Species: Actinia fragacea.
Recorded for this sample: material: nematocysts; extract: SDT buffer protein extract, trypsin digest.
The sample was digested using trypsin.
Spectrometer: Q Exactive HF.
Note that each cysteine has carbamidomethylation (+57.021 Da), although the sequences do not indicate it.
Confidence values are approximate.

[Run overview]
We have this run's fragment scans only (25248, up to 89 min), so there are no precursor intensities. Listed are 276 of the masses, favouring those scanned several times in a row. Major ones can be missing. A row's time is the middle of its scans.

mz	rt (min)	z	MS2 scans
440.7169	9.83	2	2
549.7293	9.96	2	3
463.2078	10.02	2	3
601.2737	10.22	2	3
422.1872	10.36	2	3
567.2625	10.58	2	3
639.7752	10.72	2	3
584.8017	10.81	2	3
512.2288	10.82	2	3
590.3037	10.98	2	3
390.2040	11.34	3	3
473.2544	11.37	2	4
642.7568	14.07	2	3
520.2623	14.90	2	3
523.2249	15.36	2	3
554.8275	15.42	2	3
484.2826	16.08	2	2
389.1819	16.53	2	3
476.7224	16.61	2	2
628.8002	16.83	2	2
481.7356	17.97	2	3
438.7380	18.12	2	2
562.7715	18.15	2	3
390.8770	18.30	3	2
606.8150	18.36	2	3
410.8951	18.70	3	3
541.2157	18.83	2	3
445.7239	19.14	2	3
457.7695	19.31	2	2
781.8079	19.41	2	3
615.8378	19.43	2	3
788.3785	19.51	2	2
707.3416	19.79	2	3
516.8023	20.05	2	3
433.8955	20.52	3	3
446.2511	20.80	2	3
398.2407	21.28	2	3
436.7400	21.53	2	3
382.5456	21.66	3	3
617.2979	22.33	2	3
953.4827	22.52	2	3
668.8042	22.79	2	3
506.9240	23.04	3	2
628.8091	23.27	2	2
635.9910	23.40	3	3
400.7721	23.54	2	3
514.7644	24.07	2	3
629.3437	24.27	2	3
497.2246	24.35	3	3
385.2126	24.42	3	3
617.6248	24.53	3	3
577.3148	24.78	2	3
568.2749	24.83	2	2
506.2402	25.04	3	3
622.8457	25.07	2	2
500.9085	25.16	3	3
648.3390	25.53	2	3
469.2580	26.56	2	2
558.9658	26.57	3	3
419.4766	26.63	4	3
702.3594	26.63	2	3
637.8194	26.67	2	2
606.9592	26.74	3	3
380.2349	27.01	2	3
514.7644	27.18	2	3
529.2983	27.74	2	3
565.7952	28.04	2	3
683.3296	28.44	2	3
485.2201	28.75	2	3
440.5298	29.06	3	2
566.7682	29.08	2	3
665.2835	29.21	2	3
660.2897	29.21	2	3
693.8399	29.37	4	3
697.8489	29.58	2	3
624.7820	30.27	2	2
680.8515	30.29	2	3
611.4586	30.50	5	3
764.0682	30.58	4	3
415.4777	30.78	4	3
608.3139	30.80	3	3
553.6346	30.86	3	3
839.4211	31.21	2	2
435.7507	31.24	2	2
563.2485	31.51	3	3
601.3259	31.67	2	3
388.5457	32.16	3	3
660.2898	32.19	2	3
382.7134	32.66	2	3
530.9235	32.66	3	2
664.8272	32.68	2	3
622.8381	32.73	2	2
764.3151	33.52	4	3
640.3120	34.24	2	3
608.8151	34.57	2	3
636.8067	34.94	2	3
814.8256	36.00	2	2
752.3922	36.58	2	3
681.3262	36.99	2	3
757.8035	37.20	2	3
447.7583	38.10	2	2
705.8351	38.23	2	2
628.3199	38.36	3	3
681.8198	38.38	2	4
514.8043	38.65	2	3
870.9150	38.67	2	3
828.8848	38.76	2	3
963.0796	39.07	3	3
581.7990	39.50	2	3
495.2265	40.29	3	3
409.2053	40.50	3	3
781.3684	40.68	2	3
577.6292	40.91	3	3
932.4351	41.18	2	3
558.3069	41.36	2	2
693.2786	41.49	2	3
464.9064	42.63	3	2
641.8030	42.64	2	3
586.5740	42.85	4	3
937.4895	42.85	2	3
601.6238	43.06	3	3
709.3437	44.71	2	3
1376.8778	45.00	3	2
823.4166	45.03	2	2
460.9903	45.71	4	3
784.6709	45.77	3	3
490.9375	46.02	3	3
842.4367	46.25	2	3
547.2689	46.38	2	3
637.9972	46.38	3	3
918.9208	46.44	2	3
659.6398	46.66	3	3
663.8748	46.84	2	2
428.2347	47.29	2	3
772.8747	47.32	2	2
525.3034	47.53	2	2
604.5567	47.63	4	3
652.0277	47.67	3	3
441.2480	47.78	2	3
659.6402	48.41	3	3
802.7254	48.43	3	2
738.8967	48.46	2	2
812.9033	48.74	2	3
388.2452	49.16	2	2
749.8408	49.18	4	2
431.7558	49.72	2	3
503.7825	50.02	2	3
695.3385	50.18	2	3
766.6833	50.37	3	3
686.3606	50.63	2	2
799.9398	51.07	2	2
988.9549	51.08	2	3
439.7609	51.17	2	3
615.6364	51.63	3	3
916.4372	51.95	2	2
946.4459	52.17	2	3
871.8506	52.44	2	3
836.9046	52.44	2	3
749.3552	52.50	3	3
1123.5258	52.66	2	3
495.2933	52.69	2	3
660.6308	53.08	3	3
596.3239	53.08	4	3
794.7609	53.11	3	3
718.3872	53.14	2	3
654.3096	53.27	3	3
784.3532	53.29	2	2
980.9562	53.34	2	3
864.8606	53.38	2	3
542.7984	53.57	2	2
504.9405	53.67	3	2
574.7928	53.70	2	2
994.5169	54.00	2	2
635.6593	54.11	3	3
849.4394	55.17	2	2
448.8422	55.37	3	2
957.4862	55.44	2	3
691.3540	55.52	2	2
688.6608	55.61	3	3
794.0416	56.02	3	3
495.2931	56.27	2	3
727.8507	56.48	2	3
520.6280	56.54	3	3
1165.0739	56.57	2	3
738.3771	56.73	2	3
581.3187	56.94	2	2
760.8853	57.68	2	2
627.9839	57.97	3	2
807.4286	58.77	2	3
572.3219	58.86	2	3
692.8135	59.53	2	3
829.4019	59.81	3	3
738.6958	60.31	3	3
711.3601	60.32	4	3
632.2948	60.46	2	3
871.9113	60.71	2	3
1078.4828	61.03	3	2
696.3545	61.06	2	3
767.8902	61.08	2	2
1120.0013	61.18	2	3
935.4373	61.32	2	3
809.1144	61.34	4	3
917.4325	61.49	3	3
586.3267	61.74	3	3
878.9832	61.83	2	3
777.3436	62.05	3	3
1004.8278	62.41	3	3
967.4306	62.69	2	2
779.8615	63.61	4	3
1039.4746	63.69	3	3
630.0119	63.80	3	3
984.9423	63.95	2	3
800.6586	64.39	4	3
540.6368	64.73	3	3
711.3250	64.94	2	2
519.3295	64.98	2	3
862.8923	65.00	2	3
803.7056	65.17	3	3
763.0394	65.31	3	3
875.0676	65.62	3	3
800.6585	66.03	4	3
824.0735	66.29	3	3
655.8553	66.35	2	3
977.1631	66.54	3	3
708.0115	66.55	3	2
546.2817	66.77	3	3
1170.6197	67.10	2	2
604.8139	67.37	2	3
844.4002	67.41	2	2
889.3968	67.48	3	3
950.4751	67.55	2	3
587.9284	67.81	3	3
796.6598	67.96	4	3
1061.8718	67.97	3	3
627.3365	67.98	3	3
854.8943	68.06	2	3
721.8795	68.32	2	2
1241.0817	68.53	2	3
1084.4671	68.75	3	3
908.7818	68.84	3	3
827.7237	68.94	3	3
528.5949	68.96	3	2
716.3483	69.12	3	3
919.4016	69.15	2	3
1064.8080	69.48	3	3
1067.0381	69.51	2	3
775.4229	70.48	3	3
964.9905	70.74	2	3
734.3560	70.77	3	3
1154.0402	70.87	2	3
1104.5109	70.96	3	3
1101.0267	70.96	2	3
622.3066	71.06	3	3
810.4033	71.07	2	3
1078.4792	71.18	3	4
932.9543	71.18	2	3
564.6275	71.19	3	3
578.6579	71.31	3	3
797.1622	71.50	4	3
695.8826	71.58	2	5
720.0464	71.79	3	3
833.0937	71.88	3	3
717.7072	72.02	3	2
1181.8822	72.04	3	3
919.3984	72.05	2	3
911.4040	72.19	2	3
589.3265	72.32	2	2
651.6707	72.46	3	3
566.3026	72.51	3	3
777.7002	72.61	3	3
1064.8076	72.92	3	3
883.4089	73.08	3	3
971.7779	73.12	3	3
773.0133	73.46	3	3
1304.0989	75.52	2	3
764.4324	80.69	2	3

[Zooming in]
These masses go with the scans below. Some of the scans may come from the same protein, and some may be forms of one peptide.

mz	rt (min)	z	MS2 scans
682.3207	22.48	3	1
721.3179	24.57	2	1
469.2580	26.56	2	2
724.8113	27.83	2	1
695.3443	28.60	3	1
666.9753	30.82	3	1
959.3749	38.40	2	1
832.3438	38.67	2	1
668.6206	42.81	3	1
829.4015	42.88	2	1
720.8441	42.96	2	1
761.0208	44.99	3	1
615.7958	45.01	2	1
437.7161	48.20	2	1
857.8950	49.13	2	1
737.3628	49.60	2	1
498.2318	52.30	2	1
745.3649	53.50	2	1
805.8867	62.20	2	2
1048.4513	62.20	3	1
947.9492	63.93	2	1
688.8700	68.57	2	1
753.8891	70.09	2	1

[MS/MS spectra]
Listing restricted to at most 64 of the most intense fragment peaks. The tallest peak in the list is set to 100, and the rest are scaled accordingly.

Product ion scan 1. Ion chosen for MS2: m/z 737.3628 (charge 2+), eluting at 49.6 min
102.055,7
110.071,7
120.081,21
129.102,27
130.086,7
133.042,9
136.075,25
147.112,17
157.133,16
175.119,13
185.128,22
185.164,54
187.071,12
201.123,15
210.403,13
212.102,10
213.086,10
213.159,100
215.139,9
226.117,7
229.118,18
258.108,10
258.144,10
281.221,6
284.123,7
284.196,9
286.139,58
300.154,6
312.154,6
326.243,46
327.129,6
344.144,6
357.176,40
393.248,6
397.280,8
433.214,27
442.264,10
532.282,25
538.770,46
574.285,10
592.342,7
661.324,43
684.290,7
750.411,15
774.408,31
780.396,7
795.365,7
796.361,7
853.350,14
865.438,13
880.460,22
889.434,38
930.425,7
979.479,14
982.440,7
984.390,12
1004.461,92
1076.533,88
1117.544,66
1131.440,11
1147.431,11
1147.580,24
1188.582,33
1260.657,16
Rank 1: GDIALDDIEVSNGR
ID confidence: confident
Protein: MAM and LDL-receptor class A domain-containing protein 2-like (LOC116297172, A0A6P8I808, Actinia tenebrosa)
Interpreted peaks: {"imm(E)": 102.055, "y1": 175.119, "a3": 258.144, "b3": 286.139, "internal DIA": 300.154, "internal LDD": 344.144, "b4": 357.176, "y4": 433.214, "y5": 532.282, "y6": 661.324, "y7": 774.408, "y8": 889.434, "y9": 1004.461, "y10": 1117.544, "y11": 1188.582}

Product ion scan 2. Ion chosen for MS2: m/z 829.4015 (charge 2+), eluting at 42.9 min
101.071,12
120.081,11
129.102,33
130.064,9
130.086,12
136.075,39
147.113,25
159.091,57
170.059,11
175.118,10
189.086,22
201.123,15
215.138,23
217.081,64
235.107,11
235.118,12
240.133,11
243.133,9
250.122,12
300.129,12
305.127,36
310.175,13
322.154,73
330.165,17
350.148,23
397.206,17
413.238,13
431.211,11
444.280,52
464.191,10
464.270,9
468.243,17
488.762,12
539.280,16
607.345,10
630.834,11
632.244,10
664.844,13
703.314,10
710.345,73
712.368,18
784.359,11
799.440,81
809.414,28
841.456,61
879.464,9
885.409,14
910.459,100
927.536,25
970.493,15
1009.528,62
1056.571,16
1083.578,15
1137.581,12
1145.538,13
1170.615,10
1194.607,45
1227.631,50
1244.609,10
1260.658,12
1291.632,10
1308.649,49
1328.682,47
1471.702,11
Rank 1: WYNGQVTVGNAASYK
ID confidence: confident
Protein: MAM and LDL-receptor class A domain-containing protein 2-like (LOC116297172, A0A6P8I808, Actinia tenebrosa)
Interpreted peaks: {"imm(Q)": 101.071, "y1-18": 129.102, "y1-17": 130.086, "imm(Y)": 136.075, "y1": 147.113, "imm(W)": 159.091, "internal VT": 201.123, "internal NGQ": 300.129, "y2": 310.175, "a2": 322.154, "b2": 350.148, "y3": 397.206, "b3": 464.191, "y4": 468.243, "y5": 539.280, "b5-17": 632.244, "y7": 710.345, "y8": 809.414, "y9": 910.459, "y10": 1009.528, "y11": 1137.581, "y12": 1194.607, "y13-17": 1291.632, "y13": 1308.649, "y14": 1471.702}
Probable second peptide in the scan: SEITGSLEPHYPSIK, 2+, precursor 829.42. Ions: b2 217.081, b3 330.165, b4 431.211, y4 444.280, y5 607.345, y7 841.456, y8 970.493, y9 1083.578, y10 1170.615, y11 1227.631, y12 1328.682

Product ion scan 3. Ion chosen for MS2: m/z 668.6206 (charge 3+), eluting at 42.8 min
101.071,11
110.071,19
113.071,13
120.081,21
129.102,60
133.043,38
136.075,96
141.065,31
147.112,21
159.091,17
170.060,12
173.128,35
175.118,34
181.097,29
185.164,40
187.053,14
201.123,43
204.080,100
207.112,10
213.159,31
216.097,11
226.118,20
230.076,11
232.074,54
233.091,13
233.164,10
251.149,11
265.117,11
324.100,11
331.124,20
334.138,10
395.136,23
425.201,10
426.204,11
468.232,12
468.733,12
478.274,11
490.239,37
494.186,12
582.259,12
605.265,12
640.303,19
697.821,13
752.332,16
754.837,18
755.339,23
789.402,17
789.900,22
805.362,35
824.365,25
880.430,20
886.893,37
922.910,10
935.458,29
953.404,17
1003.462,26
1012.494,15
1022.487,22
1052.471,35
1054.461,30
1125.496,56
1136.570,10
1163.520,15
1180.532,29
Rank 1: CAYTNDVQGDKFDWER
ID confidence: confident
Protein: MAM and LDL-receptor class A domain-containing protein 2-like (LOC116297172, A0A6P8I808, Actinia tenebrosa)
Interpreted peaks: {"imm(Q)": 101.071, "imm(F)": 120.081, "a1": 133.043, "imm(Y)": 136.075, "imm(W)": 159.091, "y1": 175.118, "a2": 204.080, "internal TN": 216.097, "internal ND": 230.076, "b2": 232.074, "internal YT": 265.117, "internal TND": 331.124, "b3": 395.136, "y3": 490.239, "internal YTND": 494.186, "y9-17^2": 582.259, "y4": 605.265, "y10^2": 640.303, "y11^2": 697.821, "y5": 752.332, "y12^2": 754.837, "y12^2 13C": 755.339, "y13^2": 805.362, "y6": 880.430, "y14^2": 886.893, "y8": 1052.471, "y9": 1180.532}

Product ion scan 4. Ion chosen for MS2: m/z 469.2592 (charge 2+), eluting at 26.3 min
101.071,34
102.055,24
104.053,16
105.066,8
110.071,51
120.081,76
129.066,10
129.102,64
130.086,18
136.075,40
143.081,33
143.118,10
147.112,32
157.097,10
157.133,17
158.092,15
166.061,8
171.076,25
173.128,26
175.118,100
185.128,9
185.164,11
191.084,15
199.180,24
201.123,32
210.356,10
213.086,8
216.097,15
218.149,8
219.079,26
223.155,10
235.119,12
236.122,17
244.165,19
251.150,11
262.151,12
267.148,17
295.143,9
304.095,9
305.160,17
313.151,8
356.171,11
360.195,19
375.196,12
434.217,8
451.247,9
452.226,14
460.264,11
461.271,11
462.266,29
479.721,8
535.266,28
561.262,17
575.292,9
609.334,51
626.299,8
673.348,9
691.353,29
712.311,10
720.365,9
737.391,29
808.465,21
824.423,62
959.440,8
Rank 1: ISQFTVSR
ID confidence: confident
Protein: MAM and LDL-receptor class A domain-containing protein 2-like (LOC116297172, A0A6P8I808, Actinia tenebrosa)
Interpreted peaks: {"imm(Q)": 101.071, "imm(F)": 120.081, "y1-17": 158.092, "a2": 173.128, "y1": 175.118, "b2": 201.123, "y2": 262.151, "y6-18^2": 360.195, "y4": 462.266, "y5": 609.334, "y6-17": 720.365, "y6": 737.391, "y7": 824.423}

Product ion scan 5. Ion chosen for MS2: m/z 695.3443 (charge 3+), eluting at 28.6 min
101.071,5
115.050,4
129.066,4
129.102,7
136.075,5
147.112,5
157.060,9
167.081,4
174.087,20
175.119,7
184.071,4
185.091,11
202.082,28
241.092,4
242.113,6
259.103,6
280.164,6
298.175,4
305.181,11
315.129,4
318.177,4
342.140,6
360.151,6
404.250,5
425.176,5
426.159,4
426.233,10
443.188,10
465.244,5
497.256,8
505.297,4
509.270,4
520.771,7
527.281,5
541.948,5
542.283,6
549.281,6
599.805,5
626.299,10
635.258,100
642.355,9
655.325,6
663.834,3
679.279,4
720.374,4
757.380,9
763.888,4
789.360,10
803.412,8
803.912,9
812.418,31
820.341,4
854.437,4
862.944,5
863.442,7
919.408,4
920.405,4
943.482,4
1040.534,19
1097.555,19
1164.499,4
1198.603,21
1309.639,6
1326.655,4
Rank 1: NSGTTPSLQTGPSVDHTVGTK
ID confidence: confident
Protein: MAM and LDL-receptor class A domain-containing protein 2-like (LOC116297172, A0A6P8I808, Actinia tenebrosa)
Interpreted peaks: {"imm(Q)": 101.071, "y1-18": 129.102, "y1": 147.112, "internal PS-18": 167.081, "a2": 174.087, "b2-18": 184.071, "internal PS": 185.091, "b2": 202.082, "b3-18": 241.092, "internal GPS": 242.113, "b3": 259.103, "internal PSL-18": 280.164, "internal PSL": 298.175, "y3": 305.181, "b4-18": 342.140, "b4": 360.151, "y4": 404.250, "internal PSLQ": 426.233, "b5-18": 443.188, "y5": 505.297, "y10^2": 520.771, "internal PSLQT": 527.281, "y11^2": 549.281, "y12^2": 599.805, "y6": 642.355, "y13-17^2": 655.325, "y13^2": 663.834, "y14^2": 720.374, "y7": 757.380, "y15^2": 763.888, "y16-18^2": 803.412, "y16-17^2": 803.912, "y16^2": 812.418, "y17^2": 862.944, "y17^2 13C": 863.442, "y9": 943.482, "y10": 1040.534, "y11": 1097.555, "y12": 1198.603, "b14-18": 1309.639, "y13": 1326.655}

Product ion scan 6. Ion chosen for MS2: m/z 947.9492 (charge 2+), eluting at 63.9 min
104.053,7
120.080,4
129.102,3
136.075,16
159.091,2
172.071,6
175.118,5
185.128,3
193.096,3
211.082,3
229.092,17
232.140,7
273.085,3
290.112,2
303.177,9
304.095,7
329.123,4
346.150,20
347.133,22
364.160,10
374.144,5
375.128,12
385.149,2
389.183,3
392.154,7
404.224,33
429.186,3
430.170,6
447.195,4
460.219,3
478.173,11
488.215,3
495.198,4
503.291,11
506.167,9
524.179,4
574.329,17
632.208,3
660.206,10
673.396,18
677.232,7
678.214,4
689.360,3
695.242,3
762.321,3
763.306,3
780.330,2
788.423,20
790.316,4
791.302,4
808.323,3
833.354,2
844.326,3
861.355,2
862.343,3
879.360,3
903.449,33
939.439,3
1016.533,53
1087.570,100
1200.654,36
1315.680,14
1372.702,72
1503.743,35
Rank 1: GNGYMGDIALDDVAVTAGR
ID confidence: confident
Protein: MAM and LDL-receptor class A domain-containing protein 2-like (LOC116297172, A0A6P8I808, Actinia tenebrosa)
Interpreted peaks: {"imm(M)": 104.053, "imm(Y)": 136.075, "b2": 172.071, "y1": 175.118, "internal IA": 185.128, "b3-18": 211.082, "b3": 229.092, "y2": 232.140, "y3": 303.177, "internal MGD": 304.095, "a4": 364.160, "b4-18": 374.144, "b4-17": 375.128, "b4": 392.154, "y4": 404.224, "y5": 503.291, "b5-17": 506.167, "y6": 574.329, "y7": 673.396, "b7-18": 677.232, "b7-17": 678.214, "b7": 695.242, "a8": 780.330, "y8": 788.423, "b8-18": 790.316, "b8-17": 791.302, "b8": 808.323, "b9-18": 861.355, "b9-17": 862.343, "b9": 879.360, "y9": 903.449, "precursor-17^2": 939.439, "y10": 1016.533, "y11": 1087.570, "y12": 1200.654, "y13": 1315.680, "y14": 1372.702, "y15": 1503.743}

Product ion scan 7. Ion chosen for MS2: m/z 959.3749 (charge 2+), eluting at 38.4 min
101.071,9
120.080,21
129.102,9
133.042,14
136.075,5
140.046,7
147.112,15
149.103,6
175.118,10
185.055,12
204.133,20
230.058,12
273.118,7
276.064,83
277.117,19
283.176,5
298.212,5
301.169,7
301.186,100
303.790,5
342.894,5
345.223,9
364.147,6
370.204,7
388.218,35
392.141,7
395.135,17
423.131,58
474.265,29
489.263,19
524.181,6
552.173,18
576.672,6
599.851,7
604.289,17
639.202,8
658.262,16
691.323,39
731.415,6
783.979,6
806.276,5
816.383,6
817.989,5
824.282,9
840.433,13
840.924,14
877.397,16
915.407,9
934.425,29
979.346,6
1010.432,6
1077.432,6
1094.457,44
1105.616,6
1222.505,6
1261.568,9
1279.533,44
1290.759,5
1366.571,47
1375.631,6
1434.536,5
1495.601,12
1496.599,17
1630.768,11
Rank 1: CDFESGQCGWSDTSPGK
ID confidence: confident
Protein: MAM and LDL-receptor class A domain-containing protein 2-like (LOC116297172, A0A6P8I808, Actinia tenebrosa)
Interpreted peaks: {"imm(Q)": 101.071, "imm(F)": 120.080, "y1-18": 129.102, "a1": 133.042, "y1": 147.112, "y2": 204.133, "internal SGQ": 273.118, "b2": 276.064, "internal FE": 277.117, "y3-18": 283.176, "y3": 301.186, "internal FES": 364.147, "y4-18": 370.204, "y4": 388.218, "internal DFE": 392.141, "a3": 395.135, "b3": 423.131, "y5": 489.263, "a4": 524.181, "b4": 552.173, "y6": 604.289, "b5": 639.202, "y7": 691.323, "b7-18": 806.276, "b7": 824.282, "y8": 877.397, "y9": 934.425, "y10-17": 1077.432, "y10": 1094.457, "y11": 1222.505, "y12": 1279.533, "y13": 1366.571, "y14": 1495.601, "y14 13C": 1496.599}

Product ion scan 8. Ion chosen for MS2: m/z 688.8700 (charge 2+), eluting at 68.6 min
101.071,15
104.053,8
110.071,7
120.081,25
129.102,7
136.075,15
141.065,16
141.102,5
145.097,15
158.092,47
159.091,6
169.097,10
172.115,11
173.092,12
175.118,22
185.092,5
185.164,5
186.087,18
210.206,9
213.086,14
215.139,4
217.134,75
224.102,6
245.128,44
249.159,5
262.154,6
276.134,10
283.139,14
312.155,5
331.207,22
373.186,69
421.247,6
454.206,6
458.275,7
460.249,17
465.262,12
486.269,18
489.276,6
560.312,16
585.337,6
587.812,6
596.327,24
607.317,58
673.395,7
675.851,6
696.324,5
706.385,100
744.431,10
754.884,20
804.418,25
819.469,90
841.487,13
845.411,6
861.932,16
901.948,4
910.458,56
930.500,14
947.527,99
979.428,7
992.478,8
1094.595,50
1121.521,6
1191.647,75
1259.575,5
Rank 1: NAPFQIVFEGVR
ID confidence: confident
Protein: MAM and LDL-receptor class A domain-containing protein 2-like (LOC116297172, A0A6P8I808, Actinia tenebrosa)
Interpreted peaks: {"imm(Q)": 101.071, "imm(F)": 120.081, "internal AP-28": 141.102, "a2": 158.092, "internal AP": 169.097, "y1": 175.118, "b2": 186.087, "internal PF-28": 217.134, "internal PF": 245.128, "internal FQ": 276.134, "b3": 283.139, "y3": 331.207, "internal PFQ": 373.186, "y4": 460.249, "y8-18^2": 465.262, "internal PFQI": 486.269, "internal PFQIV": 585.337, "y10-17^2": 587.812, "y10^2": 596.327, "y5": 607.317, "y6": 706.385, "y7": 819.469, "y8-17": 930.500, "y8": 947.527, "y9": 1094.595, "y10": 1191.647}

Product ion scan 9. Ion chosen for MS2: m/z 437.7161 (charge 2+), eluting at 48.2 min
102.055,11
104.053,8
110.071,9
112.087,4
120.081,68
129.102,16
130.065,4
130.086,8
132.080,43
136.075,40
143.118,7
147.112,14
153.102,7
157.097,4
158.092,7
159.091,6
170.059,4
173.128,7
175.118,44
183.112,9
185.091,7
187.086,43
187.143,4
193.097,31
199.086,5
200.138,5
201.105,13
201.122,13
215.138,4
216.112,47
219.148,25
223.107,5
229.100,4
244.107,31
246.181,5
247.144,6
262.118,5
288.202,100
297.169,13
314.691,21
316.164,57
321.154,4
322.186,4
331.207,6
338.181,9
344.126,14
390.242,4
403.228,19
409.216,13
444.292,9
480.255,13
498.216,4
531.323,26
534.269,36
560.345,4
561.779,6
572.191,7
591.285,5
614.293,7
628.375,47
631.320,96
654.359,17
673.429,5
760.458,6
Rank 1: no reliable match

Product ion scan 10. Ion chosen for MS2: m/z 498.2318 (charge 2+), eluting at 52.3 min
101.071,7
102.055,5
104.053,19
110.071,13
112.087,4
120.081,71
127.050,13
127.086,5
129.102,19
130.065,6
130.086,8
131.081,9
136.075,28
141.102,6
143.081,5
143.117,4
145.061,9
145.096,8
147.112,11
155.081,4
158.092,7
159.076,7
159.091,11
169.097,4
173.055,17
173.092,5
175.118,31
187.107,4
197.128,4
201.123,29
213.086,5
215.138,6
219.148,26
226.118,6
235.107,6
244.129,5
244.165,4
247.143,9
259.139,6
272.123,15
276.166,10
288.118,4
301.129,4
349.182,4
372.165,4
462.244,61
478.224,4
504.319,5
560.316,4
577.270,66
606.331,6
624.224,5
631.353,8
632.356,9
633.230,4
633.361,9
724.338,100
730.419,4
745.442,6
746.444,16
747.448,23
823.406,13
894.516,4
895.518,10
Rank 1: GDVFDWTR
ID confidence: confident
Protein: MAM and LDL-receptor class A domain-containing protein 2-like (LOC116297172, A0A6P8I808, Actinia tenebrosa)
Interpreted peaks: {"imm(R-17)": 112.087, "imm(F)": 120.081, "a2": 145.061, "y1-17": 158.092, "imm(W)": 159.091, "b2": 173.055, "y1": 175.118, "internal VF-28": 219.148, "a3": 244.129, "internal VF": 247.143, "y2-17": 259.139, "b3": 272.123, "y2": 276.166, "y3": 462.244, "y4": 577.270, "y5": 724.338, "y6": 823.406}

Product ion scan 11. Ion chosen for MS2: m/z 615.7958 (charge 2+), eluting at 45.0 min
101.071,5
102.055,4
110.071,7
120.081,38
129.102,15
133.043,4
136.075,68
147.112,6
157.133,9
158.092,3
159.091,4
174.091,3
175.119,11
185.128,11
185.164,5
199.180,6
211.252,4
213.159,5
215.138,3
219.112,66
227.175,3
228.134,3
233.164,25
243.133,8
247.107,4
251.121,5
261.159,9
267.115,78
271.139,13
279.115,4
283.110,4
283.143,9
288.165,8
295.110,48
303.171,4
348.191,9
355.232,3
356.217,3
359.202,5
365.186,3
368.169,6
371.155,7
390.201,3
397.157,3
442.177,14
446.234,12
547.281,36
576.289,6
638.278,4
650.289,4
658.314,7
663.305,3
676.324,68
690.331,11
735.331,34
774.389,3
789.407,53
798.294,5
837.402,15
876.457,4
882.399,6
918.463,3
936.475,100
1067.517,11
Rank 1: YMFIETSAP[+15.9949]R
ID confidence: probable
Protein: MAM and LDL-receptor class A domain-containing protein 2-like (LOC116297172, A0A6P8I808, Actinia tenebrosa)
Interpreted peaks: {"imm(E)": 102.055, "imm(F)": 120.081, "imm(Y)": 136.075, "y1-17": 158.092, "y1": 175.119, "internal IE-28": 215.138, "internal FI-28": 233.164, "internal IE": 243.133, "internal MF-28": 251.121, "internal FI": 261.159, "a2": 267.115, "y2-17": 271.139, "internal MF": 279.115, "y2": 288.165, "b2": 295.110, "y3": 359.202, "internal FIE": 390.201, "b3": 442.177, "y4": 446.234, "y5": 547.281, "y6-18": 658.314, "y6": 676.324, "y7": 789.407, "y8-18": 918.463, "y8": 936.475, "y9": 1067.517}

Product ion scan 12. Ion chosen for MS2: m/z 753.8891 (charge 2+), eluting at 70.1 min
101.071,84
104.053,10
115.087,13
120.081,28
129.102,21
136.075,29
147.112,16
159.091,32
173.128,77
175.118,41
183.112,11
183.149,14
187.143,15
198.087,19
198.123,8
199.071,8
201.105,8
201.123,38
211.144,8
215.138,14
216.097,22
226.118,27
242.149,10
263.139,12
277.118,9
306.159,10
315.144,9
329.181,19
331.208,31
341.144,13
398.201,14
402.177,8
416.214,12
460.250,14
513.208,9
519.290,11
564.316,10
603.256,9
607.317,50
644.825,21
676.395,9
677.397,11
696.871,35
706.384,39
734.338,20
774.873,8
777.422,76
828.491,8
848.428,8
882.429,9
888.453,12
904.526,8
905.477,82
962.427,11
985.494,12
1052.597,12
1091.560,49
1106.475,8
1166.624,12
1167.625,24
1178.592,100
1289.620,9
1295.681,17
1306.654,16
Rank 1: SLQSWQAVFEGVR
ID confidence: confident
Protein: MAM and LDL-receptor class A domain-containing protein 2-like (LOC116297172, A0A6P8I808, Actinia tenebrosa)
Interpreted peaks: {"imm(Q)": 101.071, "imm(F)": 120.081, "imm(W)": 159.091, "a2": 173.128, "y1": 175.118, "b2-18": 183.112, "internal QS-18": 198.087, "b2": 201.123, "internal QS": 216.097, "internal LQ": 242.149, "internal FE": 277.118, "internal WQ": 315.144, "b3": 329.181, "y3": 331.208, "b4-18": 398.201, "internal QSW": 402.177, "b4": 416.214, "y4": 460.250, "y5": 607.317, "y11-18^2": 644.825, "y6": 706.384, "y7": 777.422, "y8-17": 888.453, "y8": 905.477, "y9": 1091.560, "y10": 1178.592, "y11-17": 1289.620, "y11": 1306.654}

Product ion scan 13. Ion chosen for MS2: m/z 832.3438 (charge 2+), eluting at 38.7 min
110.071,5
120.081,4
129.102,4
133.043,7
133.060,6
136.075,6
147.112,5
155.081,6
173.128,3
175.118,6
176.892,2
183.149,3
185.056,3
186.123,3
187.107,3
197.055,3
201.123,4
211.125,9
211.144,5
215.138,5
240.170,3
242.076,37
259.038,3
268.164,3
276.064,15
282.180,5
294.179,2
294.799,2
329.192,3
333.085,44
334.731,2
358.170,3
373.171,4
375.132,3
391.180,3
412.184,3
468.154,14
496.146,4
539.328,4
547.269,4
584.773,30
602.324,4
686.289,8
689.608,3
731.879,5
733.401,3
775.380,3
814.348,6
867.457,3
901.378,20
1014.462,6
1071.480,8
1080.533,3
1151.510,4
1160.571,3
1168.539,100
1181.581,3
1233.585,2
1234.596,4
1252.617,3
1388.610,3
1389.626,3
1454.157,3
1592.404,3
Rank 1: DCGYPGISQSTCYR
ID confidence: confident
Protein: MAM and LDL-receptor class A domain-containing protein 2-like (LOC116297172, A0A6P8I808, Actinia tenebrosa)
Interpreted peaks: {"imm(C(cam))": 133.043, "imm(Y)": 136.075, "internal PG": 155.081, "internal IS-28": 173.128, "y1": 175.118, "internal IS": 201.123, "internal PGI": 268.164, "b2": 276.064, "b3": 333.085, "a4": 468.154, "b4": 496.146, "y10^2": 584.773, "y5": 686.289, "y6": 814.348, "y7": 901.378, "y8": 1014.462, "y9": 1071.480, "y10-17": 1151.510, "y10": 1168.539, "y12": 1388.610}

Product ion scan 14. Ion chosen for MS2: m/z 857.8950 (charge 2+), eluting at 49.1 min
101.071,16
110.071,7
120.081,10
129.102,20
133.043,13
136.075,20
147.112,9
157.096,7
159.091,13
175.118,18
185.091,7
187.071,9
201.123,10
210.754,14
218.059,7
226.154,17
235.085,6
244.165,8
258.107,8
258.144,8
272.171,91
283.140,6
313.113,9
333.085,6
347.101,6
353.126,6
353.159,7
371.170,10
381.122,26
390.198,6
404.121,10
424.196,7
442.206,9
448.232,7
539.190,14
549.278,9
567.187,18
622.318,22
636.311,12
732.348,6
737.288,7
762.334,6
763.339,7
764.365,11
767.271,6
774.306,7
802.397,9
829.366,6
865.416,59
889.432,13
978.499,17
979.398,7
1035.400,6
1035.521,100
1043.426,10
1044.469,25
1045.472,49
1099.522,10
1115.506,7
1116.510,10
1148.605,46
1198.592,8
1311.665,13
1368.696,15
Rank 1: ADCGYLGITQSTCIR
ID confidence: confident
Protein: MAM and LDL-receptor class A domain-containing protein 2-like (LOC116297172, A0A6P8I808, Actinia tenebrosa)
Interpreted peaks: {"imm(Q)": 101.071, "imm(C(cam))": 133.043, "imm(Y)": 136.075, "y1": 175.118, "b2": 187.071, "internal DCG": 333.085, "b3": 347.101, "internal CGY": 381.122, "b4": 404.121, "y3": 448.232, "a5": 539.190, "y4": 549.278, "b5": 567.187, "y5": 636.311, "b7": 737.288, "y6": 764.365, "y7": 865.416, "y8": 978.499, "y9": 1035.521, "y10": 1148.605, "y11": 1311.665, "y12": 1368.696}

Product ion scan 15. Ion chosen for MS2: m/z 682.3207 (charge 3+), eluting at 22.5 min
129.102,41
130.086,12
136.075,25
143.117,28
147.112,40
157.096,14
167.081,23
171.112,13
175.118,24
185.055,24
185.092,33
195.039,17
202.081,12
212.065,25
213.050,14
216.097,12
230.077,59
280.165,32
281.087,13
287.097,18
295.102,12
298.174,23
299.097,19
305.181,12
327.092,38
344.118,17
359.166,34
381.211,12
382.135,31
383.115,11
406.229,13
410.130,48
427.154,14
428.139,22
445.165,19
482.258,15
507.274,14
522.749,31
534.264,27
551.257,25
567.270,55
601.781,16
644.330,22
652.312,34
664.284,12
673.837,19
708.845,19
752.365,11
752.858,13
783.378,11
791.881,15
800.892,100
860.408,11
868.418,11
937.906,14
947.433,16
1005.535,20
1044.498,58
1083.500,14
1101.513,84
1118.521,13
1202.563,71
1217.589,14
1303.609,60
Rank 1: DNGGTPSITTGPSTDHTTGTK
ID confidence: confident
Protein: MAM and LDL-receptor class A domain-containing protein 2-like (LOC116297172, A0A6P8I808, Actinia tenebrosa)
Interpreted peaks: {"y1-18": 129.102, "y1-17": 130.086, "y1": 147.112, "internal PS-28": 157.096, "internal PS-18": 167.081, "internal PS": 185.092, "a2": 202.081, "b2-18": 212.065, "b2-17": 213.050, "internal GGT": 216.097, "b2": 230.077, "internal PSI-18": 280.165, "b3": 287.097, "internal PSI": 298.174, "y3": 305.181, "b4-17": 327.092, "b4": 344.118, "y4": 406.229, "b5-18": 427.154, "b5-17": 428.139, "b5": 445.165, "y5": 507.274, "y10^2": 522.749, "y11^2": 551.257, "y12^2": 601.781, "y6": 644.330, "y13^2": 652.312, "y14^2": 708.845, "y15^2": 752.365, "y16-18^2": 791.881, "y16^2": 800.892, "y8": 860.408, "y9": 947.433, "y10": 1044.498, "y11-18": 1083.500, "y11": 1101.513, "y12": 1202.563, "y13": 1303.609}

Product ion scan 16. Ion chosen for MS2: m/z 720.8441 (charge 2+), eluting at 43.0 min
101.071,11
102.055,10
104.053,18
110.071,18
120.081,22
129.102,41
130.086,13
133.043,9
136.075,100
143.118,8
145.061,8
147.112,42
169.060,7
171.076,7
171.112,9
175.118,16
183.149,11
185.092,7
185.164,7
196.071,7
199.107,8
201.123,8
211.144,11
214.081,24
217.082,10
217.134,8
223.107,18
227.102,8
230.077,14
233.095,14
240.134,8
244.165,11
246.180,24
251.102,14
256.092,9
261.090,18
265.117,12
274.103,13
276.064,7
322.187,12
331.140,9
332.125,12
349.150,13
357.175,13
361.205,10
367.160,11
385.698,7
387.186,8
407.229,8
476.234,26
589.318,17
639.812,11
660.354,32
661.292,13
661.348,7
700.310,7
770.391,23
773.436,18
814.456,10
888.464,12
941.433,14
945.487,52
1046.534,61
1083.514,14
Rank 1: GSSYTGDIAIDDVK
ID confidence: confident
Protein: MAM and LDL-receptor class A domain-containing protein 2-like (LOC116297172, A0A6P8I808, Actinia tenebrosa)
Interpreted peaks: {"y1-18": 129.102, "y1-17": 130.086, "imm(Y)": 136.075, "b2": 145.061, "y1": 147.112, "b3-18": 214.081, "internal SY-28": 223.107, "y2": 246.180, "internal SY": 251.102, "internal TGD-18": 256.092, "internal YT": 265.117, "internal TGD": 274.103, "internal GDIA": 357.175, "y3": 361.205, "internal TGDI": 387.186, "y4": 476.234, "y5": 589.318, "y12-18^2": 639.812, "y6": 660.354, "y7": 773.436, "y8": 888.464, "y9": 945.487, "y10": 1046.534}

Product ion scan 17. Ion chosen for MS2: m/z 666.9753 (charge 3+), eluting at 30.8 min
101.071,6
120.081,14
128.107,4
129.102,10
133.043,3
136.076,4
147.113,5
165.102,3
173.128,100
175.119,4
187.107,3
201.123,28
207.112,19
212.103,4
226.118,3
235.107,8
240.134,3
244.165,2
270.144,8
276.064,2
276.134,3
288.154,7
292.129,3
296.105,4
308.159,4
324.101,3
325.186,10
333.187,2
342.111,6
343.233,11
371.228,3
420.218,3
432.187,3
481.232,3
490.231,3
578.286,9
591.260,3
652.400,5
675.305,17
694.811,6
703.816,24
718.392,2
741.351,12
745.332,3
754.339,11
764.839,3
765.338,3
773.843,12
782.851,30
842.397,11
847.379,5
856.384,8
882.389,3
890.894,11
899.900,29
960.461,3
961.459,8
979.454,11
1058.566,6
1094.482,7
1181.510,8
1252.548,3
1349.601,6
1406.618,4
Rank 1: TVSFGTGPASDHTYGTSTGR
ID confidence: confident
Protein: MAM and LDL-receptor class A domain-containing protein 2-like (LOC116297172, A0A6P8I808, Actinia tenebrosa)
Interpreted peaks: {"imm(F)": 120.081, "imm(Y)": 136.076, "a2": 173.128, "y1": 175.119, "internal VS": 187.107, "b2": 201.123, "internal SF-28": 207.112, "internal GPA": 226.118, "internal SF": 235.107, "b3-18": 270.144, "b3": 288.154, "internal SFG": 292.129, "y3": 333.187, "y4": 420.218, "y9^2": 490.231, "y6": 578.286, "y11^2": 591.260, "y13^2": 675.305, "y14-18^2": 694.811, "y14^2": 703.816, "y7": 741.351, "y15-18^2": 745.332, "y15^2": 754.339, "y16-18^2": 773.843, "y16^2": 782.851, "y8": 842.397, "y17-18^2": 847.379, "y17^2": 856.384, "y18-18^2": 890.894, "y18^2": 899.900, "y9": 979.454, "y10": 1094.482, "y11": 1181.510, "y12": 1252.548, "y13": 1349.601, "y14": 1406.618}

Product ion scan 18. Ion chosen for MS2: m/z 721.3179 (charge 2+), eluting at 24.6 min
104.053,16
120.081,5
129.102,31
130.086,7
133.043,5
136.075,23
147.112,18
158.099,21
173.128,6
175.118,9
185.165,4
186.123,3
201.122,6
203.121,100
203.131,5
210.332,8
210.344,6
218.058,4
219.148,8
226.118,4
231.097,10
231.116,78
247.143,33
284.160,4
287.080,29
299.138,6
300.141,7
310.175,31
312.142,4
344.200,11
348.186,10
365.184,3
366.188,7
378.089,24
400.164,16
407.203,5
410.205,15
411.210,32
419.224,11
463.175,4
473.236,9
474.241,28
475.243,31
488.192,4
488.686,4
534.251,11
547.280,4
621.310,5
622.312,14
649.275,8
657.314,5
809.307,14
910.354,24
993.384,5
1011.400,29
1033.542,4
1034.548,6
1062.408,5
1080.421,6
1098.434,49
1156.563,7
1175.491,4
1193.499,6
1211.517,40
Rank 1: MVLSTTCDDASNK
ID confidence: confident
Protein: MAM and LDL-receptor class A domain-containing protein 2-like (LOC116297172, A0A6P8I808, Actinia tenebrosa)
Interpreted peaks: {"imm(M)": 104.053, "y1-18": 129.102, "y1-17": 130.086, "imm(C(cam))": 133.043, "y1": 147.112, "internal LS-28": 173.128, "internal LS": 201.122, "a2": 203.121, "b2": 231.116, "b3": 344.200, "y3": 348.186, "y4": 419.224, "y5": 534.251, "y6": 649.275, "y7": 809.307, "y8": 910.354, "y9-18": 993.384, "y9": 1011.400, "y10-18": 1080.421, "y10": 1098.434, "y11-18": 1193.499, "y11": 1211.517}

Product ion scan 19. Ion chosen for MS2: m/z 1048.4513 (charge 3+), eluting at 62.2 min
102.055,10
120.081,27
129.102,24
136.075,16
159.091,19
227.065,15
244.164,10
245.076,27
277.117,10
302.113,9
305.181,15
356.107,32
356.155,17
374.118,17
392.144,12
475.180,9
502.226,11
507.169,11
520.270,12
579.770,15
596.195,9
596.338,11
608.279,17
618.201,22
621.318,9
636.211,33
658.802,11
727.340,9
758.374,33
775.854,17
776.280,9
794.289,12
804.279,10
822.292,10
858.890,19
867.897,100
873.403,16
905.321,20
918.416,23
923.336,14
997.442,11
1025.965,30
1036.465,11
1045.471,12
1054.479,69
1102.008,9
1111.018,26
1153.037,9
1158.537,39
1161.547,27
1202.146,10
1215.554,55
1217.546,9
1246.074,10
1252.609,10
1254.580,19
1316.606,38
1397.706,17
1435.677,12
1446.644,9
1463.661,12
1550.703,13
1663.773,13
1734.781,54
Rank 1: EDEFDWTLGGGTTPSSFTGPSTDHTTNSAK
ID confidence: probable
Protein: MAM and LDL-receptor class A domain-containing protein 2-like (LOC116297172, A0A6P8I808, Actinia tenebrosa)
Interpreted peaks: {"a1": 102.055, "imm(F)": 120.081, "y1-18": 129.102, "imm(W)": 159.091, "b2-18": 227.065, "b2": 245.076, "internal EF": 277.117, "internal DW": 302.113, "y3": 305.181, "b3-18": 356.107, "b3": 374.118, "internal DEF": 392.144, "internal DEFD": 507.169, "y5": 520.270, "y11^2": 579.770, "y12^2": 608.279, "b5-18": 618.201, "y6": 621.318, "b5": 636.211, "y13^2": 658.802, "y7": 758.374, "y15^2": 775.854, "b6-18": 804.279, "b6": 822.292, "y17-18^2": 858.890, "y17^2": 867.897, "y8": 873.403, "b7-18": 905.321, "y18^2": 918.416, "b7": 923.336, "y20^2": 997.442, "y21^2": 1025.965, "y22-18^2": 1045.471, "y22^2": 1054.479, "y23-18^2": 1102.008, "y23^2": 1111.018, "y24-17^2": 1153.037, "y11": 1158.537, "y24^2": 1161.547, "y12": 1215.554, "y25-17^2": 1246.074, "y25^2": 1254.580, "y13": 1316.606, "y14-17": 1446.644, "y14": 1463.661, "y15": 1550.703, "y17": 1734.781}

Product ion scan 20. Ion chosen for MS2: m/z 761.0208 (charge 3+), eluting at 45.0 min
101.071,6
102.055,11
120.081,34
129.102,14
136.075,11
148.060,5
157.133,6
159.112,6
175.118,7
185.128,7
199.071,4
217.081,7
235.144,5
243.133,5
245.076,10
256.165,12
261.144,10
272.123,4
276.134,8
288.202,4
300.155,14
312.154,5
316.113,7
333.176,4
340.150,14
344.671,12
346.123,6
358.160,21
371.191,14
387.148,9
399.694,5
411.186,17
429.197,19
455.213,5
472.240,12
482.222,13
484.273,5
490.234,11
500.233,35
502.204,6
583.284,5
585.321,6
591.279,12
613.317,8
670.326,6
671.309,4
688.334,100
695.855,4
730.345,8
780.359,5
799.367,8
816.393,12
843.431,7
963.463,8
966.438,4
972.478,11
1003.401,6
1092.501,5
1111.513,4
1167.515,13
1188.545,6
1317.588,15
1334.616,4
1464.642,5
Rank 1: KPGDNAFLESEEFQPTGSNGR selected as M+1
ID confidence: confident
Protein: MAM and LDL-receptor class A domain-containing protein 2-like (LOC116297172, A0A6P8I808, Actinia tenebrosa)
Interpreted peaks: {"imm(Q)": 101.071, "imm(E)": 102.055, "imm(F)": 120.081, "y1": 175.118, "internal ES-18": 199.071, "internal ES": 217.081, "internal LE": 243.133, "internal FQ": 276.134, "y7^2": 344.671, "internal ESE": 346.123, "y8-18^2": 399.694, "y5": 490.234, "b6": 583.284, "y6": 591.279, "y7-18": 670.326, "y7-17": 671.309, "y7": 688.334, "b7": 730.345, "y8-17": 799.367, "y8": 816.393, "b8": 843.431, "y9": 963.463, "b9": 972.478, "y10": 1092.501, "b11": 1188.545, "b12": 1317.588, "b13": 1464.642}

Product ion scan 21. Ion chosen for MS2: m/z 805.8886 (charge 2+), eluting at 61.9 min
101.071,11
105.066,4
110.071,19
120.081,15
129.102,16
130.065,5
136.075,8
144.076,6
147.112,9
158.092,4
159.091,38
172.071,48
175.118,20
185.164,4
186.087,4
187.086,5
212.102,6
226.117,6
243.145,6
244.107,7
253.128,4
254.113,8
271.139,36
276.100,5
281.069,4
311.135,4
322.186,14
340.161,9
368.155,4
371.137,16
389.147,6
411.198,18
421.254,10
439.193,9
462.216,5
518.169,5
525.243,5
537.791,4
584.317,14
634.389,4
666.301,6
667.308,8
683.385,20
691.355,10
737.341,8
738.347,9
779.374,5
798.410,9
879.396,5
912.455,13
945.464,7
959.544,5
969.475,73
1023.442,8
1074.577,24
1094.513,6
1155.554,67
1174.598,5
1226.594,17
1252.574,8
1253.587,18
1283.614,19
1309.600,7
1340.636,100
Rank 1: no reliable match

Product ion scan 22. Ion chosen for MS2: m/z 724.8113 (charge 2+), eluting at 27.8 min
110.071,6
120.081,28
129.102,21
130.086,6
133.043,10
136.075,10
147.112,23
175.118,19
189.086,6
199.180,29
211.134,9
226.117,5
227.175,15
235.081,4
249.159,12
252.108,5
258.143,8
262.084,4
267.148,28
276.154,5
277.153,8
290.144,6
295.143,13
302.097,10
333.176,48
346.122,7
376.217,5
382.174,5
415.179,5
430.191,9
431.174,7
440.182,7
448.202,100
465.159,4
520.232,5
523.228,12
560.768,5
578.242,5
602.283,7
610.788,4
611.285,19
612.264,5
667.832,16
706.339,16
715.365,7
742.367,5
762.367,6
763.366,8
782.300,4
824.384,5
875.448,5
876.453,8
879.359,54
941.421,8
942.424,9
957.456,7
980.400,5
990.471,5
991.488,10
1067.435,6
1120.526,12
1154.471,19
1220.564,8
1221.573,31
Rank 1: FFSSTPSGDTSCR
ID confidence: confident
Protein: MAM and LDL-receptor class A domain-containing protein 2-like (LOC116297172, A0A6P8I808, Actinia tenebrosa)
Interpreted peaks: {"imm(F)": 120.081, "imm(C(cam))": 133.043, "y1": 175.118, "a2": 267.148, "b2": 295.143, "b3": 382.174, "y8-18^2": 431.174, "y8^2": 440.182, "y4": 523.228, "y7": 782.300, "y8": 879.359, "y9": 980.400, "y10": 1067.435, "y11": 1154.471}

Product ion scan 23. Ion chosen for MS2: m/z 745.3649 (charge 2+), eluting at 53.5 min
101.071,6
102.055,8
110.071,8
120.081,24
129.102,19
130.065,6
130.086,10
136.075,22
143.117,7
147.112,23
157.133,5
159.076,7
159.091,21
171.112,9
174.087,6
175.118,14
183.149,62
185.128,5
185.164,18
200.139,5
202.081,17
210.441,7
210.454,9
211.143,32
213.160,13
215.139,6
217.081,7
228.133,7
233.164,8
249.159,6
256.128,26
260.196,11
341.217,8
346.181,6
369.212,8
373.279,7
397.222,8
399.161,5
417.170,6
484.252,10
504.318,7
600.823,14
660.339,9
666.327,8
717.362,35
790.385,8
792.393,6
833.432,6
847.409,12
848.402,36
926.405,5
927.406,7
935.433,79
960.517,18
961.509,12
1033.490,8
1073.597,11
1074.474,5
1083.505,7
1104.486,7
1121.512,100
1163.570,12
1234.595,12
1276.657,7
Rank 1: SAPIWSMGSNLGNR
ID confidence: confident
Protein: MAM and LDL-receptor class A domain-containing protein 2-like (LOC116297172, A0A6P8I808, Actinia tenebrosa)
Interpreted peaks: {"internal LG-28": 143.117, "b2": 159.076, "imm(W)": 159.091, "internal LG": 171.112, "internal SN-28": 174.087, "y1": 175.118, "internal PI-28": 183.149, "internal SN": 202.081, "internal PI": 211.143, "a3": 228.133, "b3": 256.128, "a4": 341.217, "y3": 346.181, "b4": 369.212, "internal PIW": 397.222, "internal PIWS": 484.252, "y6": 660.339, "y12^2": 666.327, "y7": 717.362, "y8": 848.402, "y9": 935.433, "y10-17": 1104.486, "y10": 1121.512, "y11": 1234.595}

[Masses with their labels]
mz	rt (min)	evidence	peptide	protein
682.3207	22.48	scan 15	DNGGTPSITTGPSTDHTTGTK	MAM and LDL-receptor class A domain-containing protein 2-like (A0A6P8I808)
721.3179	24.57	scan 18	MVLSTTCDDASNK	MAM and LDL-receptor class A domain-containing protein 2-like (A0A6P8I808)
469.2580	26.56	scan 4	ISQFTVSR	MAM and LDL-receptor class A domain-containing protein 2-like (A0A6P8I808)
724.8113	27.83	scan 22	FFSSTPSGDTSCR	MAM and LDL-receptor class A domain-containing protein 2-like (A0A6P8I808)
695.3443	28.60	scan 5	NSGTTPSLQTGPSVDHTVGTK	MAM and LDL-receptor class A domain-containing protein 2-like (A0A6P8I808)
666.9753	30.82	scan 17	TVSFGTGPASDHTYGTSTGR	MAM and LDL-receptor class A domain-containing protein 2-like (A0A6P8I808)
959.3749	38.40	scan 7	CDFESGQCGWSDTSPGK	MAM and LDL-receptor class A domain-containing protein 2-like (A0A6P8I808)
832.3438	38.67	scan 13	DCGYPGISQSTCYR	MAM and LDL-receptor class A domain-containing protein 2-like (A0A6P8I808)
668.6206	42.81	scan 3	CAYTNDVQGDKFDWER	MAM and LDL-receptor class A domain-containing protein 2-like (A0A6P8I808)
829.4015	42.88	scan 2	WYNGQVTVGNAASYK	MAM and LDL-receptor class A domain-containing protein 2-like (A0A6P8I808)
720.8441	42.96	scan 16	GSSYTGDIAIDDVK	MAM and LDL-receptor class A domain-containing protein 2-like (A0A6P8I808)
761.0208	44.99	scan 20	KPGDNAFLESEEFQPTGSNGR selected as M+1	MAM and LDL-receptor class A domain-containing protein 2-like (A0A6P8I808)
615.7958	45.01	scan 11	YMFIETSAP[+15.9949]R	MAM and LDL-receptor class A domain-containing protein 2-like (A0A6P8I808)
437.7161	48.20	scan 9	not assigned	-
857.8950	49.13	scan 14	ADCGYLGITQSTCIR	MAM and LDL-receptor class A domain-containing protein 2-like (A0A6P8I808)
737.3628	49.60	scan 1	GDIALDDIEVSNGR	MAM and LDL-receptor class A domain-containing protein 2-like (A0A6P8I808)
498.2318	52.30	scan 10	GDVFDWTR	MAM and LDL-receptor class A domain-containing protein 2-like (A0A6P8I808)
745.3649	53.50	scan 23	SAPIWSMGSNLGNR	MAM and LDL-receptor class A domain-containing protein 2-like (A0A6P8I808)
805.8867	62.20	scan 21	not assigned	-
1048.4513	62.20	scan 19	EDEFDWTLGGGTTPSSFTGPSTDHTTNSAK	MAM and LDL-receptor class A domain-containing protein 2-like (A0A6P8I808)
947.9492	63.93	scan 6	GNGYMGDIALDDVAVTAGR	MAM and LDL-receptor class A domain-containing protein 2-like (A0A6P8I808)
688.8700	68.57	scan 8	NAPFQIVFEGVR	MAM and LDL-receptor class A domain-containing protein 2-like (A0A6P8I808)
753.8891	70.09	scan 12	SLQSWQAVFEGVR	MAM and LDL-receptor class A domain-containing protein 2-like (A0A6P8I808)

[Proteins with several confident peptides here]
- Scans 1, 2, 3, 4, 5, 6, 7, 8, 10, 11, 12, 13, 14, 15, 16, 17, 18, 19, 20, 22 and 23: 21 peptides of MAM and LDL-receptor class A domain-containing protein 2-like (LOC116297172, A0A6P8I808, Actinia tenebrosa). These scans cover residues 613-627, 1381-1393, 1486-1497, 1503-1516, 2020-2038, 2225-2253, 2267-2287, 2669-2682, 2748-2777, 3213-3226, 3285-3294, 3720-3727, 4136-4156, 4452-4466, 4499-4512, 4748-4767, 4848-4860, 4893-4908, 5368-5380 and 5521-5537 of its 9520 residues.